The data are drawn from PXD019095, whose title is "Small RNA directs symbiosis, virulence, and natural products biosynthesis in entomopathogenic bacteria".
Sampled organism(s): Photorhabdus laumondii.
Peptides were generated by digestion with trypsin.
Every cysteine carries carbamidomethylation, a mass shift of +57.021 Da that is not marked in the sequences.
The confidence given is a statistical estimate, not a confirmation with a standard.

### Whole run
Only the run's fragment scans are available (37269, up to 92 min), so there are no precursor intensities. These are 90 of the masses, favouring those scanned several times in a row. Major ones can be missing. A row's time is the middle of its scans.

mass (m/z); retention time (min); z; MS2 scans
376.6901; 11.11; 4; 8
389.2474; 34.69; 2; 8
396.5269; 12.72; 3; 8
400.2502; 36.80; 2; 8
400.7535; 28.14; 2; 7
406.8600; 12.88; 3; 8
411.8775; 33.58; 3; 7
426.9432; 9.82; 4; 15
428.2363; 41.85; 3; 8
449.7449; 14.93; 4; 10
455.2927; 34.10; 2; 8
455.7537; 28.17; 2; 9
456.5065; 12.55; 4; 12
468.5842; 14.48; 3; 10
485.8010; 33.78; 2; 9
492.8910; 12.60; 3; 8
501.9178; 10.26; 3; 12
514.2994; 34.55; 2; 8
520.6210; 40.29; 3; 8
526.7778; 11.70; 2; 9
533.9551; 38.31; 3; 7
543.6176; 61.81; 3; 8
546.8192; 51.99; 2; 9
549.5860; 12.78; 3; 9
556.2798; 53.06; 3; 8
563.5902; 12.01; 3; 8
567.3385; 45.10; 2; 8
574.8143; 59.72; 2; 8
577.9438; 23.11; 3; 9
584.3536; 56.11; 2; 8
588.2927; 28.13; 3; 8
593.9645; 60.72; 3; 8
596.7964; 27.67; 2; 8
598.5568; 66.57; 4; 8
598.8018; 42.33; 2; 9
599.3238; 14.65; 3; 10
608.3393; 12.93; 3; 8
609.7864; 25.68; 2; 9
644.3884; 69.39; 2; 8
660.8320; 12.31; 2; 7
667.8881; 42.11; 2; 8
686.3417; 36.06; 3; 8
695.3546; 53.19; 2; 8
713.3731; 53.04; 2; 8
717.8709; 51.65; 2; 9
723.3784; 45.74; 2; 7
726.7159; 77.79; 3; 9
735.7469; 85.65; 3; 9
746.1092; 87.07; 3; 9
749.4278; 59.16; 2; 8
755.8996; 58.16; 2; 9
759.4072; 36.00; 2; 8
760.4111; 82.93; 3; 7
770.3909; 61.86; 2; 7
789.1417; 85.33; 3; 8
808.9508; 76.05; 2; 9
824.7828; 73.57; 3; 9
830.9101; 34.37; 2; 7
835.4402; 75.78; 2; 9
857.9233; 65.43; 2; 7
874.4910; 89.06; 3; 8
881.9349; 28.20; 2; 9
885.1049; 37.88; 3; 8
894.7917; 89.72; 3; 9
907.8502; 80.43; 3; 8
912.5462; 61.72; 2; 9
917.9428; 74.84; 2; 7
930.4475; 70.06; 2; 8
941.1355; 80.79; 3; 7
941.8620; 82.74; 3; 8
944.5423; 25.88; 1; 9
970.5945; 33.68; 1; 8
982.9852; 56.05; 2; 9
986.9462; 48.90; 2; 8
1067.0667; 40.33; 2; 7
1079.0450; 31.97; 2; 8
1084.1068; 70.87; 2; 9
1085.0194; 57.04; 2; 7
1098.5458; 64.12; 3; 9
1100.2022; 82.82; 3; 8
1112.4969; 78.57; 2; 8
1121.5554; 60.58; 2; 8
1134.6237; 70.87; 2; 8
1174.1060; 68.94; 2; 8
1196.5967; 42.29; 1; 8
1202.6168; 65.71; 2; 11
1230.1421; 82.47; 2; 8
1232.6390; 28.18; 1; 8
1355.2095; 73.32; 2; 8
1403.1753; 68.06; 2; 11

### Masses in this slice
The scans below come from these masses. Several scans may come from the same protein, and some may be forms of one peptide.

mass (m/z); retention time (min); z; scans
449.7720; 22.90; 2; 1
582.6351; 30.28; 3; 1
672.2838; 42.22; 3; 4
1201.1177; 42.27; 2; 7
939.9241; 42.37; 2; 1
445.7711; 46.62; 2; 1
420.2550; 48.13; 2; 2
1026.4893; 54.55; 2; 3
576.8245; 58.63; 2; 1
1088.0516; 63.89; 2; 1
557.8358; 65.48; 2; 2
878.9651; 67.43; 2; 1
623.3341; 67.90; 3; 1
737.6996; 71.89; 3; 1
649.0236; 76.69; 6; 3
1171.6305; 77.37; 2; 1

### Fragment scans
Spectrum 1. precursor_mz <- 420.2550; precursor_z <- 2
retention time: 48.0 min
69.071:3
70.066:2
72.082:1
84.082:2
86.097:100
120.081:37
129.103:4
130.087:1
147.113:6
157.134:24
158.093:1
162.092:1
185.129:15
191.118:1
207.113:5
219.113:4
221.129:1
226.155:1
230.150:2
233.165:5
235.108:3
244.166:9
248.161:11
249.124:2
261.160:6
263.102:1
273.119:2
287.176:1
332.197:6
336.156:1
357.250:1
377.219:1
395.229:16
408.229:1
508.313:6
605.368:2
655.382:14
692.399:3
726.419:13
Annotated peaks:
m/z 84.082: imm K-NH3
m/z 86.097: imm L/I
m/z 120.081: imm F
m/z 129.103: y1-H2O
m/z 130.087: y1-NH3
m/z 147.113: y1
m/z 157.134: a2
m/z 185.129: b2
m/z 191.118: AF-CO internal
m/z 219.113: AF internal
m/z 221.129: FT-CO internal
m/z 230.150: y2-H2O
m/z 233.165: FI-CO internal
m/z 248.161: y2
m/z 249.124: FT internal
m/z 261.160: FI internal
m/z 332.197: b3
m/z 377.219: y3-H2O
m/z 395.229: y3
m/z 408.229: FIF internal
m/z 508.313: y4
m/z 655.382: y5
m/z 726.419: y6
Potential peptides:
* IAFIFTK	almost certain, 99%

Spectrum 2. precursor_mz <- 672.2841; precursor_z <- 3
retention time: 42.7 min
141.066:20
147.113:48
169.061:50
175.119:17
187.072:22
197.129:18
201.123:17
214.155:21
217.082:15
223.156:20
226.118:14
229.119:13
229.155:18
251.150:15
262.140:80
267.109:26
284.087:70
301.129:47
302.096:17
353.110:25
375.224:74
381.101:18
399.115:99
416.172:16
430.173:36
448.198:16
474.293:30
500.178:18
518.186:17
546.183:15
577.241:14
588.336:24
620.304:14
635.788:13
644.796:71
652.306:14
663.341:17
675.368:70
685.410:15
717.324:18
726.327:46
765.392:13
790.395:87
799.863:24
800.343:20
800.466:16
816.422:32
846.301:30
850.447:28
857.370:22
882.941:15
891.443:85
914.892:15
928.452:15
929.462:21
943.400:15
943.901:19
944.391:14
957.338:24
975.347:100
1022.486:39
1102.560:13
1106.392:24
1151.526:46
Annotated peaks: none made
Potential peptides: unknown

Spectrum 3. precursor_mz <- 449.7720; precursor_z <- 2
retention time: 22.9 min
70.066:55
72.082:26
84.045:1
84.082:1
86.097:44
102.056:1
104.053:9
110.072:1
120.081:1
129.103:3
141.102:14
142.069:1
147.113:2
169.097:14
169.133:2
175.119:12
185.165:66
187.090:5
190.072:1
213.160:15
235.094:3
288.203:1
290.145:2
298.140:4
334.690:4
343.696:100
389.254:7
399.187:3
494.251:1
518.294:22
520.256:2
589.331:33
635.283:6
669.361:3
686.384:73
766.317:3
Annotated peaks:
m/z 70.066: imm P
m/z 72.082: imm V
m/z 84.045: imm E-H2O
m/z 86.097: imm L/I
m/z 102.056: imm E
m/z 141.102: PA-CO internal
m/z 169.097: PA internal
m/z 175.119: y1
m/z 185.165: a2
m/z 213.160: b2
m/z 288.203: y2
m/z 298.140: PAE internal
m/z 334.690: y6-H2O^2
m/z 343.696: y6^2
m/z 389.254: y3
m/z 399.187: PAET internal
m/z 518.294: y4
m/z 589.331: y5
m/z 669.361: y6-NH3
m/z 686.384: y6
Potential peptides:
* VIPAETIR	almost certain, 99%

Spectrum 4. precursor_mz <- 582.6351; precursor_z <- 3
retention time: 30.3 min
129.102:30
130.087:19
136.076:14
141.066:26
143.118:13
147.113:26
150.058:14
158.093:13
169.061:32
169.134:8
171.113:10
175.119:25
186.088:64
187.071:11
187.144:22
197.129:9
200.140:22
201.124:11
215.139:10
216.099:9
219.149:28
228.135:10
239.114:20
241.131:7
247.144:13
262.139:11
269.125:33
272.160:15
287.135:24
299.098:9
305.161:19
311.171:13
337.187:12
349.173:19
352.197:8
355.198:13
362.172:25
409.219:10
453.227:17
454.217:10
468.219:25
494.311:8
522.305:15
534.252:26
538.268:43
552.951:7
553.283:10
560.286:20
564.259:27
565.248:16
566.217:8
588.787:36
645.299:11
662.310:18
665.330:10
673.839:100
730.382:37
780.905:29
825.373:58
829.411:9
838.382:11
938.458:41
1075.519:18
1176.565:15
Annotated peaks:
m/z 129.102: y1-H2O
m/z 130.087: y1-NH3
m/z 136.076: imm Y
m/z 143.118: LG-CO internal
m/z 147.113: y1
m/z 158.093: a2
m/z 169.061: b2-NH3
m/z 171.113: LG internal
m/z 186.088: b2
m/z 187.144: TL-CO internal
m/z 197.129: TL-H2O internal
m/z 215.139: TL internal
m/z 216.099: NT internal
m/z 239.114: TH internal
m/z 262.139: y2
m/z 269.125: b3-H2O
m/z 272.160: TLG internal
m/z 287.135: b3
m/z 349.173: y3
m/z 352.197: ITH internal
m/z 409.219: GITH internal
m/z 534.252: y5
m/z 588.787: y10^2
m/z 662.310: y6
m/z 665.330: y12-NH3^2
m/z 673.839: y12^2
m/z 730.382: y13^2
m/z 780.905: y14^2
m/z 825.373: y7
m/z 829.411: y15-NH3^2
m/z 938.458: y8
m/z 1075.519: y9
m/z 1176.565: y10
Potential peptides:
* ANTLGITHLYQGQSDK	almost certain, 99%

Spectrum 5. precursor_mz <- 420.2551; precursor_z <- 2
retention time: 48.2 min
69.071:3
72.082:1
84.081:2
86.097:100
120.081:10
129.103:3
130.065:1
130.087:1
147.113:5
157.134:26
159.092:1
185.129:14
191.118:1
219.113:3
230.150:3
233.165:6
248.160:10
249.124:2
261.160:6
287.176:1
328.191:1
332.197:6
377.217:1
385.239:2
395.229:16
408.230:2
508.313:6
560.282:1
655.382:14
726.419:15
The same precursor as scan 1 and at about the same time. Recurring here: that scan's b2, b3, y1, y2, y3, y4, y5 and y6.
Annotated peaks:
m/z 84.081: imm K-NH3
m/z 86.097: imm L/I
m/z 120.081: imm F
m/z 129.103: y1-H2O
m/z 130.087: y1-NH3
m/z 147.113: y1
m/z 157.134: a2
m/z 185.129: b2
m/z 191.118: AF-CO internal
m/z 219.113: AF internal
m/z 230.150: y2-H2O
m/z 233.165: FI-CO internal
m/z 248.160: y2
m/z 249.124: FT internal
m/z 261.160: FI internal
m/z 328.191: y5^2
m/z 332.197: b3
m/z 377.217: y3-H2O
m/z 395.229: y3
m/z 408.230: FIF internal
m/z 508.313: y4
m/z 655.382: y5
m/z 726.419: y6
Potential peptides:
* IAFIFTK	almost certain, 99%

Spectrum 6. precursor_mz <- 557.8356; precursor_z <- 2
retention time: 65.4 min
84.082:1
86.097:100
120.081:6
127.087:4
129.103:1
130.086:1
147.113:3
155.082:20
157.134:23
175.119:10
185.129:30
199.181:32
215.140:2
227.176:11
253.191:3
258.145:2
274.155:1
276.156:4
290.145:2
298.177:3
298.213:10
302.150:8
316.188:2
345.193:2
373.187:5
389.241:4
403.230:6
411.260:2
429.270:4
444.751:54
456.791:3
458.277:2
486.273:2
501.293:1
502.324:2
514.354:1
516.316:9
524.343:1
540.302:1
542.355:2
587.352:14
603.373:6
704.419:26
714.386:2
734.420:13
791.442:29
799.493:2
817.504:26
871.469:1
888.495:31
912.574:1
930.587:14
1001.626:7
Annotated peaks:
m/z 86.097: imm L/I
m/z 120.081: imm F
m/z 127.087: PG-CO internal
m/z 155.082: PG internal
m/z 175.119: y1
m/z 199.181: a2
m/z 227.176: b2
m/z 290.145: y2
m/z 302.150: PGF internal
m/z 373.187: PGFA internal
m/z 403.230: y3
m/z 444.751: y8^2
m/z 486.273: PGFAL internal
m/z 501.293: y9^2
m/z 516.316: y4
m/z 587.352: y5
m/z 734.420: y6
m/z 791.442: y7
m/z 871.469: y8-NH3
m/z 888.495: y8
Potential peptides:
* LLPGFALLDR	almost certain, 99%
Probable second peptide in the scan: LAILTTLLEK [z=2] - y1 147.113, b2 185.129, y2 276.156, b3 298.213, y3 389.241, y4 502.324, y5 603.373, y6 704.419, y7 817.504, y8 930.587, y9 1001.626

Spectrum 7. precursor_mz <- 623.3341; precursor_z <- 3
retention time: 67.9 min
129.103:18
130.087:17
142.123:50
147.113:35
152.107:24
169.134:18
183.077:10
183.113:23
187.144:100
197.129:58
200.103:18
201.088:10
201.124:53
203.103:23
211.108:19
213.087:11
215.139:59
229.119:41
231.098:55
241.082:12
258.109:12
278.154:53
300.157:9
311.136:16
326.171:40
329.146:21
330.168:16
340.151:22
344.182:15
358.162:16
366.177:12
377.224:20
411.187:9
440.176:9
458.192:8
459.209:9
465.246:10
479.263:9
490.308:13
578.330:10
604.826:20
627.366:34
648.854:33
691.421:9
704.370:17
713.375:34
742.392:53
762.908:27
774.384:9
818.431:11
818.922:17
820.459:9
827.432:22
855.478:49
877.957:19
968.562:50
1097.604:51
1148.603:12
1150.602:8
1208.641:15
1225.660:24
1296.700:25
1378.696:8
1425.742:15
Annotated peaks:
m/z 129.103: y1-H2O
m/z 130.087: y1-NH3
m/z 147.113: y1
m/z 183.077: EA-H2O internal
m/z 187.144: a2
m/z 197.129: b2-H2O
m/z 200.103: AQ internal
m/z 201.088: EA internal
m/z 201.124: EV-CO internal
m/z 203.103: TE-CO internal
m/z 211.108: EV-H2O internal
m/z 213.087: TE-H2O internal
m/z 215.139: b2
m/z 229.119: EV internal
m/z 231.098: TE internal
m/z 258.109: QE internal
m/z 278.154: y2
m/z 300.157: VEA internal
m/z 311.136: EAQ-H2O internal
m/z 326.171: b3-H2O
m/z 329.146: EAQ internal
m/z 330.168: TEV internal
m/z 340.151: EVE-H2O internal
m/z 344.182: b3
m/z 358.162: EVE internal
m/z 366.177: IDH internal
m/z 377.224: y3
m/z 458.192: EAQE internal
m/z 459.209: TEVE internal
m/z 465.246: DHLV internal
m/z 479.263: LIDH internal
m/z 490.308: y4
m/z 604.826: y10-NH3^2
m/z 627.366: y5
m/z 648.854: y11^2
m/z 704.370: y12-H2O^2
m/z 713.375: y12^2
m/z 742.392: y6
m/z 762.908: y13^2
m/z 818.431: y14-H2O^2
m/z 818.922: y14-NH3^2
m/z 827.432: y14^2
m/z 855.478: y7
m/z 877.957: y15^2
m/z 968.562: y8
m/z 1097.604: y9
m/z 1208.641: y10-NH3
m/z 1225.660: y10
m/z 1296.700: y11
m/z 1378.696: b12
m/z 1425.742: y12
Potential peptides:
* LTEVEAQELIDHLVMK	almost certain, 99%

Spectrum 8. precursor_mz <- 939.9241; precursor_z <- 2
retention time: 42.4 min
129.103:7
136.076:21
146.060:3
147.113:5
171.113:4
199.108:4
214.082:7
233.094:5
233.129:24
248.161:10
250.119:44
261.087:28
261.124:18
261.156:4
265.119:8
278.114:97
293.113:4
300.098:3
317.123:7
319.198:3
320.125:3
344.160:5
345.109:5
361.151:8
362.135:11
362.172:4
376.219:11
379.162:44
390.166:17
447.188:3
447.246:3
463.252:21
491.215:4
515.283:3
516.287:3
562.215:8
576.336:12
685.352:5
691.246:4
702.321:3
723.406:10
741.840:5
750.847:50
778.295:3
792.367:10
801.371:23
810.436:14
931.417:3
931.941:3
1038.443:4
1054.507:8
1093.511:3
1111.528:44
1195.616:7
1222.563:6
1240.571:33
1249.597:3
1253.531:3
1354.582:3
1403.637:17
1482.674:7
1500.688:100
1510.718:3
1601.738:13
Annotated peaks:
m/z 129.103: y1-H2O
m/z 136.076: imm Y
m/z 147.113: y1
m/z 171.113: TP-CO internal
m/z 199.108: TP internal
m/z 233.129: PY-CO internal
m/z 248.161: y2
m/z 250.119: a2
m/z 261.087: b2-NH3
m/z 261.124: PY internal
m/z 261.156: FL internal
m/z 265.119: YT internal
m/z 278.114: b2
m/z 293.113: YE internal
m/z 319.198: y3
m/z 344.160: YTP-H2O internal
m/z 361.151: b3-H2O
m/z 362.135: b3-NH3
m/z 362.172: YTP internal
m/z 376.219: y4
m/z 379.162: b3
m/z 390.166: PYE internal
m/z 447.188: PYEG internal
m/z 463.252: y5
m/z 491.215: TPYE internal
m/z 562.215: PYEGD internal
m/z 576.336: y6
m/z 702.321: y13^2
m/z 723.406: y7
m/z 741.840: y14-H2O^2
m/z 750.847: y14^2
m/z 792.367: y15-H2O^2
m/z 801.371: y15^2
m/z 810.436: y8
m/z 931.417: p-NH3^2
m/z 1054.507: y10
m/z 1093.511: y11-H2O
m/z 1111.528: y11
m/z 1222.563: y12-H2O
m/z 1240.571: y12
m/z 1403.637: y13
m/z 1482.674: y14-H2O
m/z 1500.688: y14
m/z 1601.738: y15
Potential peptides:
* NYTPYEGDESFLSGATK	almost certain, 99%

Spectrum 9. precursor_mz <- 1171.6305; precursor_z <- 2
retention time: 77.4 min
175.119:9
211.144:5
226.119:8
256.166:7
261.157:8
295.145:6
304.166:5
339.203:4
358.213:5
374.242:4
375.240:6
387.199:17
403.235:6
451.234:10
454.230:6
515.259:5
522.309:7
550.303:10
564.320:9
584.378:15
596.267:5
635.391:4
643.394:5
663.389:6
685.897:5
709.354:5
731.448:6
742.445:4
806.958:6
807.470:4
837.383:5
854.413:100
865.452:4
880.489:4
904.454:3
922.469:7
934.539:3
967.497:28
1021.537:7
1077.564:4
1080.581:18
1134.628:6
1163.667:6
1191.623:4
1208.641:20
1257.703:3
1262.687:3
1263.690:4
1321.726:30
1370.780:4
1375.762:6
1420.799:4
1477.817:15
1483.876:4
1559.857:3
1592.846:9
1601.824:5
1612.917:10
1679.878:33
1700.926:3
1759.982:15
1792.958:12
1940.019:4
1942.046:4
Annotated peaks:
m/z 175.119: y1
m/z 211.144: LP internal
m/z 226.119: QP internal
m/z 256.166: b3
m/z 261.157: FI internal
m/z 295.145: FF internal
m/z 304.166: GVF internal
m/z 375.240: a4
m/z 387.199: y3
m/z 403.235: b4
m/z 451.234: GVFF internal
m/z 515.259: y4
m/z 522.309: a5
m/z 550.303: b5
m/z 635.391: a6
m/z 663.389: b6
m/z 837.383: y7-NH3
m/z 854.413: y7
m/z 865.452: b8
m/z 904.454: b9-H2O
m/z 922.469: b9
m/z 967.497: y8
m/z 1021.537: b10
m/z 1080.581: y9
m/z 1134.628: b11
m/z 1191.623: y10-NH3
m/z 1208.641: y10
m/z 1262.687: b12
m/z 1263.690: b12 M+1
m/z 1321.726: y11
m/z 1375.762: b13
m/z 1420.799: y12
m/z 1477.817: y13
m/z 1592.846: y14
m/z 1679.878: y15
m/z 1792.958: y16
m/z 1940.019: y17
Potential peptides:
* VGVFFISDGVLQLLPNQQPDR	almost certain, 99%

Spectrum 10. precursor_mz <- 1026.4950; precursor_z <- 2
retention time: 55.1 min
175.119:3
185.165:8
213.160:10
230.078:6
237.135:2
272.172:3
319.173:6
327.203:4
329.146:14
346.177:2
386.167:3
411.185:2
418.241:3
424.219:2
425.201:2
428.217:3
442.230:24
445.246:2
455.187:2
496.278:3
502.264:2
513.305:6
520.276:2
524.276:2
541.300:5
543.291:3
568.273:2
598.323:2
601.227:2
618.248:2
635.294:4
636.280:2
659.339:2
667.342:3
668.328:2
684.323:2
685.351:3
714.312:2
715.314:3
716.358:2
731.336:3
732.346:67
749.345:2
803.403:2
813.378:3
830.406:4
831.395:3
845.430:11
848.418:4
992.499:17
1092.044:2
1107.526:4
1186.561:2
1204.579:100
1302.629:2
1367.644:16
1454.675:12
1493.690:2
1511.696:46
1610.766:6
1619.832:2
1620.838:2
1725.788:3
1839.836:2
Annotated peaks:
m/z 175.119: y1
m/z 185.165: a2
m/z 213.160: b2
m/z 230.078: ND internal
m/z 319.173: y3
m/z 327.203: b3
m/z 329.146: VND internal
m/z 386.167: NDVG internal
m/z 418.241: y4
m/z 424.219: b4-H2O
m/z 425.201: b4-NH3
m/z 428.217: VNDV internal
m/z 442.230: b4
m/z 513.305: a5
m/z 524.276: b5-NH3
m/z 541.300: b5
m/z 598.323: b6
m/z 635.294: y6
m/z 667.342: b7-H2O
m/z 668.328: b7-NH3
m/z 684.323: y12^2
m/z 685.351: b7
m/z 715.314: y7-NH3
m/z 732.346: y7
m/z 830.406: b8-H2O
m/z 831.395: b8-NH3
m/z 845.430: y8
m/z 848.418: b8
m/z 992.499: y9
m/z 1107.526: y10
m/z 1186.561: y11-H2O
m/z 1204.579: y11
m/z 1302.629: b12-H2O
m/z 1367.644: y12
m/z 1454.675: y13
m/z 1493.690: y14-H2O
m/z 1511.696: y14
m/z 1610.766: y15
m/z 1725.788: y16
m/z 1839.836: y17
Potential peptides:
* LVNDVGSYPDFLPGCVGSR	almost certain, 99%

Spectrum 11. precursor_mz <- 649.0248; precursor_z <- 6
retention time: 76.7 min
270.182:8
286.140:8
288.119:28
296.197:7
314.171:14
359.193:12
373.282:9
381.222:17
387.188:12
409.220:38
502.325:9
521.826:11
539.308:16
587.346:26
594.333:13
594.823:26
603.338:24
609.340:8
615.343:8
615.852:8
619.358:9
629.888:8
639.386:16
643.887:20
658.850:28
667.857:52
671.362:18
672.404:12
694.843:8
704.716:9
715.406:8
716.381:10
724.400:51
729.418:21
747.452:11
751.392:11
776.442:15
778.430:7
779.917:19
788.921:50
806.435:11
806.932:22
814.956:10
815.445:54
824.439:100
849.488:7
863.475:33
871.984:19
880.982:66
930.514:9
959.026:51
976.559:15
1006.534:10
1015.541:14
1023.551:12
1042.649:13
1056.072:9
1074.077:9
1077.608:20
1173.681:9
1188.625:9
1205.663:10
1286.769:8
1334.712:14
Annotated peaks: none made
Potential peptides: unknown

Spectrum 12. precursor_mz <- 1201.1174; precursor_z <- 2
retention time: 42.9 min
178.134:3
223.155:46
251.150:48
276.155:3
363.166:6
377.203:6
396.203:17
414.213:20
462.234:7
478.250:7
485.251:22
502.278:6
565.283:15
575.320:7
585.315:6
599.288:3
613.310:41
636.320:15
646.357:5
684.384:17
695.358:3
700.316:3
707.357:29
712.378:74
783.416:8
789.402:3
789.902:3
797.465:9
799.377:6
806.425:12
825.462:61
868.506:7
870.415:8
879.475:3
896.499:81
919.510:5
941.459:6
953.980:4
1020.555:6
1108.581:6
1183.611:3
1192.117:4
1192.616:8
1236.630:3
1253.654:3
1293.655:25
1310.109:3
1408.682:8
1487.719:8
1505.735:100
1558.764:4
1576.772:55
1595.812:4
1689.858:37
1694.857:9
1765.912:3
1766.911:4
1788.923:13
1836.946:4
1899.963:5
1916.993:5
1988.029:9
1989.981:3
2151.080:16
Annotated peaks: none made
Potential peptides: no peptide assigned

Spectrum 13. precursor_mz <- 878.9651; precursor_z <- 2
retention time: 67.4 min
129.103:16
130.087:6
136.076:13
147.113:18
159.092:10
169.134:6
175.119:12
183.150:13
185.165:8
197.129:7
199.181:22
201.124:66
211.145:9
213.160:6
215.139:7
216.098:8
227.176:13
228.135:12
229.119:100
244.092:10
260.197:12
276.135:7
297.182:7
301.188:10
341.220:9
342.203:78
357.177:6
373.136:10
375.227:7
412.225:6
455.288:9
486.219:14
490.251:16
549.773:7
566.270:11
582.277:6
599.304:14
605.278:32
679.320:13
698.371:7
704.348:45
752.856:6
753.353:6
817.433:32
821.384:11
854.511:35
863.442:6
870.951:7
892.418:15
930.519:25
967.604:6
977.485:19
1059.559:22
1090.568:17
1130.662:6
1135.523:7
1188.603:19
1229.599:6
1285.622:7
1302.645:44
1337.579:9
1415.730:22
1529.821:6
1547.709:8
Annotated peaks:
m/z 129.103: y1-H2O
m/z 130.087: y1-NH3
m/z 147.113: y1
m/z 185.165: IV-CO internal
m/z 199.181: IL-CO internal
m/z 201.124: a2
m/z 213.160: IV internal
m/z 216.098: NE-CO internal
m/z 227.176: IL internal
m/z 228.135: LN internal
m/z 229.119: b2
m/z 244.092: NE internal
m/z 260.197: y2
m/z 341.220: LLN internal
m/z 342.203: b3
m/z 357.177: LNE internal
m/z 373.136: NEE internal
m/z 375.227: y3
m/z 455.288: b4
m/z 486.219: LNEE internal
m/z 490.251: y4
m/z 605.278: y5
m/z 698.371: b6
m/z 704.348: y6
m/z 817.433: y7
m/z 930.519: y8
m/z 1059.559: y9
m/z 1188.603: y10
m/z 1285.622: y11-NH3
m/z 1302.645: y11
m/z 1415.730: y12
Potential peptides:
* DILLNEELIVDDDLK	almost certain, 99%

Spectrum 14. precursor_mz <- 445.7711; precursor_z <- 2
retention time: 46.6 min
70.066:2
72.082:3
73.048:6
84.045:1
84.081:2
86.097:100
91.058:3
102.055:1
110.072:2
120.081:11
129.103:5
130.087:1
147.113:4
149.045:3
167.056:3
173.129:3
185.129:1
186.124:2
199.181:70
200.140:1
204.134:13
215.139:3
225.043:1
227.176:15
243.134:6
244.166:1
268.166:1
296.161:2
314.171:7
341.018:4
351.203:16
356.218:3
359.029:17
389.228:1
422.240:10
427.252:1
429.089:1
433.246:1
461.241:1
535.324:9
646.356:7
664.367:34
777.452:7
Annotated peaks:
m/z 84.045: imm E-H2O
m/z 84.081: imm K-NH3
m/z 86.097: imm L/I
m/z 102.055: imm E
m/z 120.081: imm F
m/z 129.103: y1-H2O
m/z 130.087: y1-NH3
m/z 147.113: y1
m/z 185.129: LA internal
m/z 186.124: y2-H2O
m/z 199.181: a2
m/z 204.134: y2
m/z 215.139: IE-CO internal
m/z 227.176: b2
m/z 243.134: IE internal
m/z 268.166: y5^2
m/z 296.161: ELA-H2O internal
m/z 314.171: ELA internal
m/z 351.203: y3
m/z 356.218: b3
m/z 389.228: y7^2
m/z 422.240: y4
m/z 427.252: IELA internal
m/z 461.241: ELAF internal
m/z 535.324: y5
m/z 646.356: y6-H2O
m/z 664.367: y6
m/z 777.452: y7
Potential peptides:
* LIELAFGK	almost certain, 99%

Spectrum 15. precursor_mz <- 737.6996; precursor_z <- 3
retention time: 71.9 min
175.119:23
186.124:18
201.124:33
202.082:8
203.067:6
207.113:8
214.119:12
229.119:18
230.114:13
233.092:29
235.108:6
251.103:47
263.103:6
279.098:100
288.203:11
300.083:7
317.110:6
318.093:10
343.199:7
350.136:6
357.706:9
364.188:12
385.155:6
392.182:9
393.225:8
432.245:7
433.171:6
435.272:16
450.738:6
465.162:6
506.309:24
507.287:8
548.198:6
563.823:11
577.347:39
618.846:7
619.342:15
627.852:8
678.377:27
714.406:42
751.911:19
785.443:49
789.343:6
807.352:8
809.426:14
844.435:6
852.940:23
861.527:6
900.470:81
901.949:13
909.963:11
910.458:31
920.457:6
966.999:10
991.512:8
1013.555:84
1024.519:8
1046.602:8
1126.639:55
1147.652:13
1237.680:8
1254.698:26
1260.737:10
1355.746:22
Annotated peaks: none made
Potential peptides: none found
Several fragments fit a peptide of similar m/z: YDINSDFTQLLDAHAAFLR [z=3] - y1 175.119, b2 279.098, y2 288.203, b3 392.182, y3 435.272, y4 506.309, y5 577.347, y6 714.406, y7 785.443, y8 900.470, y9 1013.555, y10 1126.639, y11 1254.698, y12 1355.746

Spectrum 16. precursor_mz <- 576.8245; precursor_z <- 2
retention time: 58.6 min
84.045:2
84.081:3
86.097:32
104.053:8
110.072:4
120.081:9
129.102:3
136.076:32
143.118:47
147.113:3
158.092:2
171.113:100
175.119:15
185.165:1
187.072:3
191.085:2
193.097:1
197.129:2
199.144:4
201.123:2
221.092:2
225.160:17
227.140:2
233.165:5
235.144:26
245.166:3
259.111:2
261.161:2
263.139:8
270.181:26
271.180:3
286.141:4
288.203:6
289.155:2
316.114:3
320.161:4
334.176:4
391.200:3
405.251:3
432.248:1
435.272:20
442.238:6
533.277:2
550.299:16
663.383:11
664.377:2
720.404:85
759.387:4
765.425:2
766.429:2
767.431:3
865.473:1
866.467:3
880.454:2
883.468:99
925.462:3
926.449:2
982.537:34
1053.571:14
Annotated peaks:
m/z 86.097: imm L/I
m/z 120.081: imm F
m/z 136.076: imm Y
m/z 143.118: a2
m/z 158.092: y1-NH3
m/z 171.113: b2
m/z 175.119: y1
m/z 193.097: YG-CO internal
m/z 221.092: YG internal
m/z 233.165: FL-CO internal
m/z 235.144: VY-CO internal
m/z 261.161: FL internal
m/z 263.139: VY internal
m/z 270.181: b3
m/z 271.180: y2-NH3
m/z 286.141: GID internal
m/z 288.203: y2
m/z 320.161: VYG internal
m/z 334.176: AVY internal
m/z 391.200: AVYG internal
m/z 435.272: y3
m/z 442.238: y7^2
m/z 533.277: y4-NH3
m/z 550.299: y4
m/z 663.383: y5
m/z 664.377: y5 M+1
m/z 720.404: y6
m/z 883.468: y7
m/z 982.537: y8
m/z 1053.571: y9
Potential peptides:
* VAVYGIDFLR	almost certain, 99%

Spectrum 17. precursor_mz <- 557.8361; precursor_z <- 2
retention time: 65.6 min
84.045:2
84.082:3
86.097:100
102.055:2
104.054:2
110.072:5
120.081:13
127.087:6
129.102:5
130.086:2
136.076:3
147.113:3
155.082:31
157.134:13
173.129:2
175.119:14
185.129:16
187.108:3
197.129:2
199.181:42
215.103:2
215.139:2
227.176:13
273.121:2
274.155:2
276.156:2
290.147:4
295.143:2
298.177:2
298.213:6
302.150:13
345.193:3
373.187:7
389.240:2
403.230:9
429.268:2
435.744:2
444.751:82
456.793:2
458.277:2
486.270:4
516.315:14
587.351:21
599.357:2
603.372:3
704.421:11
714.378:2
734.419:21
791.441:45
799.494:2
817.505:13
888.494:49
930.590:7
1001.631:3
Same precursor as scan 6 and at about the same time. Shared peaks include that scan's y2, y3, y4, y5, y6, y7, y8 and y8^2.
Annotated peaks:
m/z 86.097: imm L/I
m/z 120.081: imm F
m/z 127.087: PG-CO internal
m/z 155.082: PG internal
m/z 175.119: y1
m/z 199.181: a2
m/z 227.176: b2
m/z 273.121: y2-NH3
m/z 290.147: y2
m/z 302.150: PGF internal
m/z 373.187: PGFA internal
m/z 403.230: y3
m/z 435.744: y8-H2O^2
m/z 444.751: y8^2
m/z 486.270: PGFAL internal
m/z 516.315: y4
m/z 587.351: y5
m/z 599.357: b6
m/z 734.419: y6
m/z 791.441: y7
m/z 888.494: y8
Potential peptides:
* LLPGFALLDR	almost certain, 99%
Probable second peptide in the scan: LAILTTLLEK [z=2] - y1 147.113, b2 185.129, y2 276.156, b3 298.213, y3 389.240, y5 603.372, y6 704.421, y7 817.505, y8 930.590, y9 1001.631

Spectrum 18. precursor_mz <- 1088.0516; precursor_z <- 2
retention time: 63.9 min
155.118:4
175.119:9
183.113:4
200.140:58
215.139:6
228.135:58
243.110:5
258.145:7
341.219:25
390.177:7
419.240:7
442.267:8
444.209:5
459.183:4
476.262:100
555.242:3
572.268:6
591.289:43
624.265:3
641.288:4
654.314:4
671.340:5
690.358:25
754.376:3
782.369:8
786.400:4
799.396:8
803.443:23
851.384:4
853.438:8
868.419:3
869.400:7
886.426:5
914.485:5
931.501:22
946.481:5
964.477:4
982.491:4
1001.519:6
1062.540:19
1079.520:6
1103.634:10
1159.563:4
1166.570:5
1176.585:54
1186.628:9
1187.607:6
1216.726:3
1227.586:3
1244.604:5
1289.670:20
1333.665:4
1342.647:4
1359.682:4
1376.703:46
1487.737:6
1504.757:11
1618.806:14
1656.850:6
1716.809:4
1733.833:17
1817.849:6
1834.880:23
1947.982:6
Annotated peaks:
m/z 175.119: y1
m/z 200.140: a2
m/z 215.139: LT internal
m/z 228.135: b2
m/z 243.110: NQ internal
m/z 341.219: b3
m/z 419.240: y3
m/z 442.267: b4
m/z 444.209: LTDN internal
m/z 459.183: TDNQ internal
m/z 476.262: y4
m/z 591.289: y5
m/z 654.314: b6-NH3
m/z 671.340: b6
m/z 690.358: y6
m/z 782.369: b7-NH3
m/z 799.396: b7
m/z 803.443: y7
m/z 868.419: b8-H2O
m/z 869.400: b8-NH3
m/z 886.426: b8
m/z 931.501: y8
m/z 982.491: b9-NH3
m/z 1062.540: y9
m/z 1159.563: y10-NH3
m/z 1176.585: y10
m/z 1244.604: b11
m/z 1289.670: y11
m/z 1359.682: y12-NH3
m/z 1376.703: y12
m/z 1487.737: y13-NH3
m/z 1504.757: y13
m/z 1618.806: y14
m/z 1716.809: y15-NH3
m/z 1733.833: y15
m/z 1817.849: y16-NH3
m/z 1834.880: y16
Potential peptides:
* NILTDNQSINMQLVDGPFR	almost certain, 99%

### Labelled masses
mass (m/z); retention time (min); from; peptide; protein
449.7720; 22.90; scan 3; VIPAETIR; tusC
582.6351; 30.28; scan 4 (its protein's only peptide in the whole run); ANTLGITHLYQGQSDK; kdsC (rests on one peptide)
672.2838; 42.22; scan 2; unassigned; -
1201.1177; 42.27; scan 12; unassigned; -
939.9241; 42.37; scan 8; NYTPYEGDESFLSGATK; pflB
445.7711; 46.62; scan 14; LIELAFGK; Photorhabdus luminescens subsp. laumondii TTO1 complete genome segment 12/17 (Q7N1U2)
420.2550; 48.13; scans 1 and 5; IAFIFTK; tusC
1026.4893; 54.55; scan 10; LVNDVGSYPDFLPGCVGSR; Photorhabdus luminescens subsp. laumondii TTO1 complete genome segment 12/17 (Q7N1U2)
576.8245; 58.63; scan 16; VAVYGIDFLR; pflB
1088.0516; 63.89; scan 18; NILTDNQSINMQLVDGPFR; Photorhabdus luminescens subsp. laumondii TTO1 complete genome segment 12/17 (Q7N1U2)
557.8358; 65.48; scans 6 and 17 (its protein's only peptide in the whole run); LLPGFALLDR; csy2 (rests on one peptide)
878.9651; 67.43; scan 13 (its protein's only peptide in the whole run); DILLNEELIVDDDLK; Cro/Cl family transcriptional regulator (A0A6L9JL71) (rests on one peptide)
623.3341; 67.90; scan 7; LTEVEAQELIDHLVMK; pflB
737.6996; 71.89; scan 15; unassigned; -
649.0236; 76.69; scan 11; unassigned; -
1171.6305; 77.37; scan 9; VGVFFISDGVLQLLPNQQPDR; tusC

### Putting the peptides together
- Scans 1, 3, 5 and 9: 3 peptides of Protein TusC (tusC, Q7N9B6). These scans cover residues 4-10, 35-55 and 100-107 of its 119 residues.
- Scans 7, 8 and 16: 3 peptides of Formate acetyltransferase (pflB, A0A6L9JKP1). These scans cover residues 33-49, 185-194 and 297-312 of its 760 residues.
- Scans 10, 14 and 18: 3 peptides of Photorhabdus luminescens subsp. laumondii TTO1 complete genome segment 12/17 (plu3377, Q7N1U2). These scans cover residues 20-38, 66-84 and 114-121 of its 144 residues.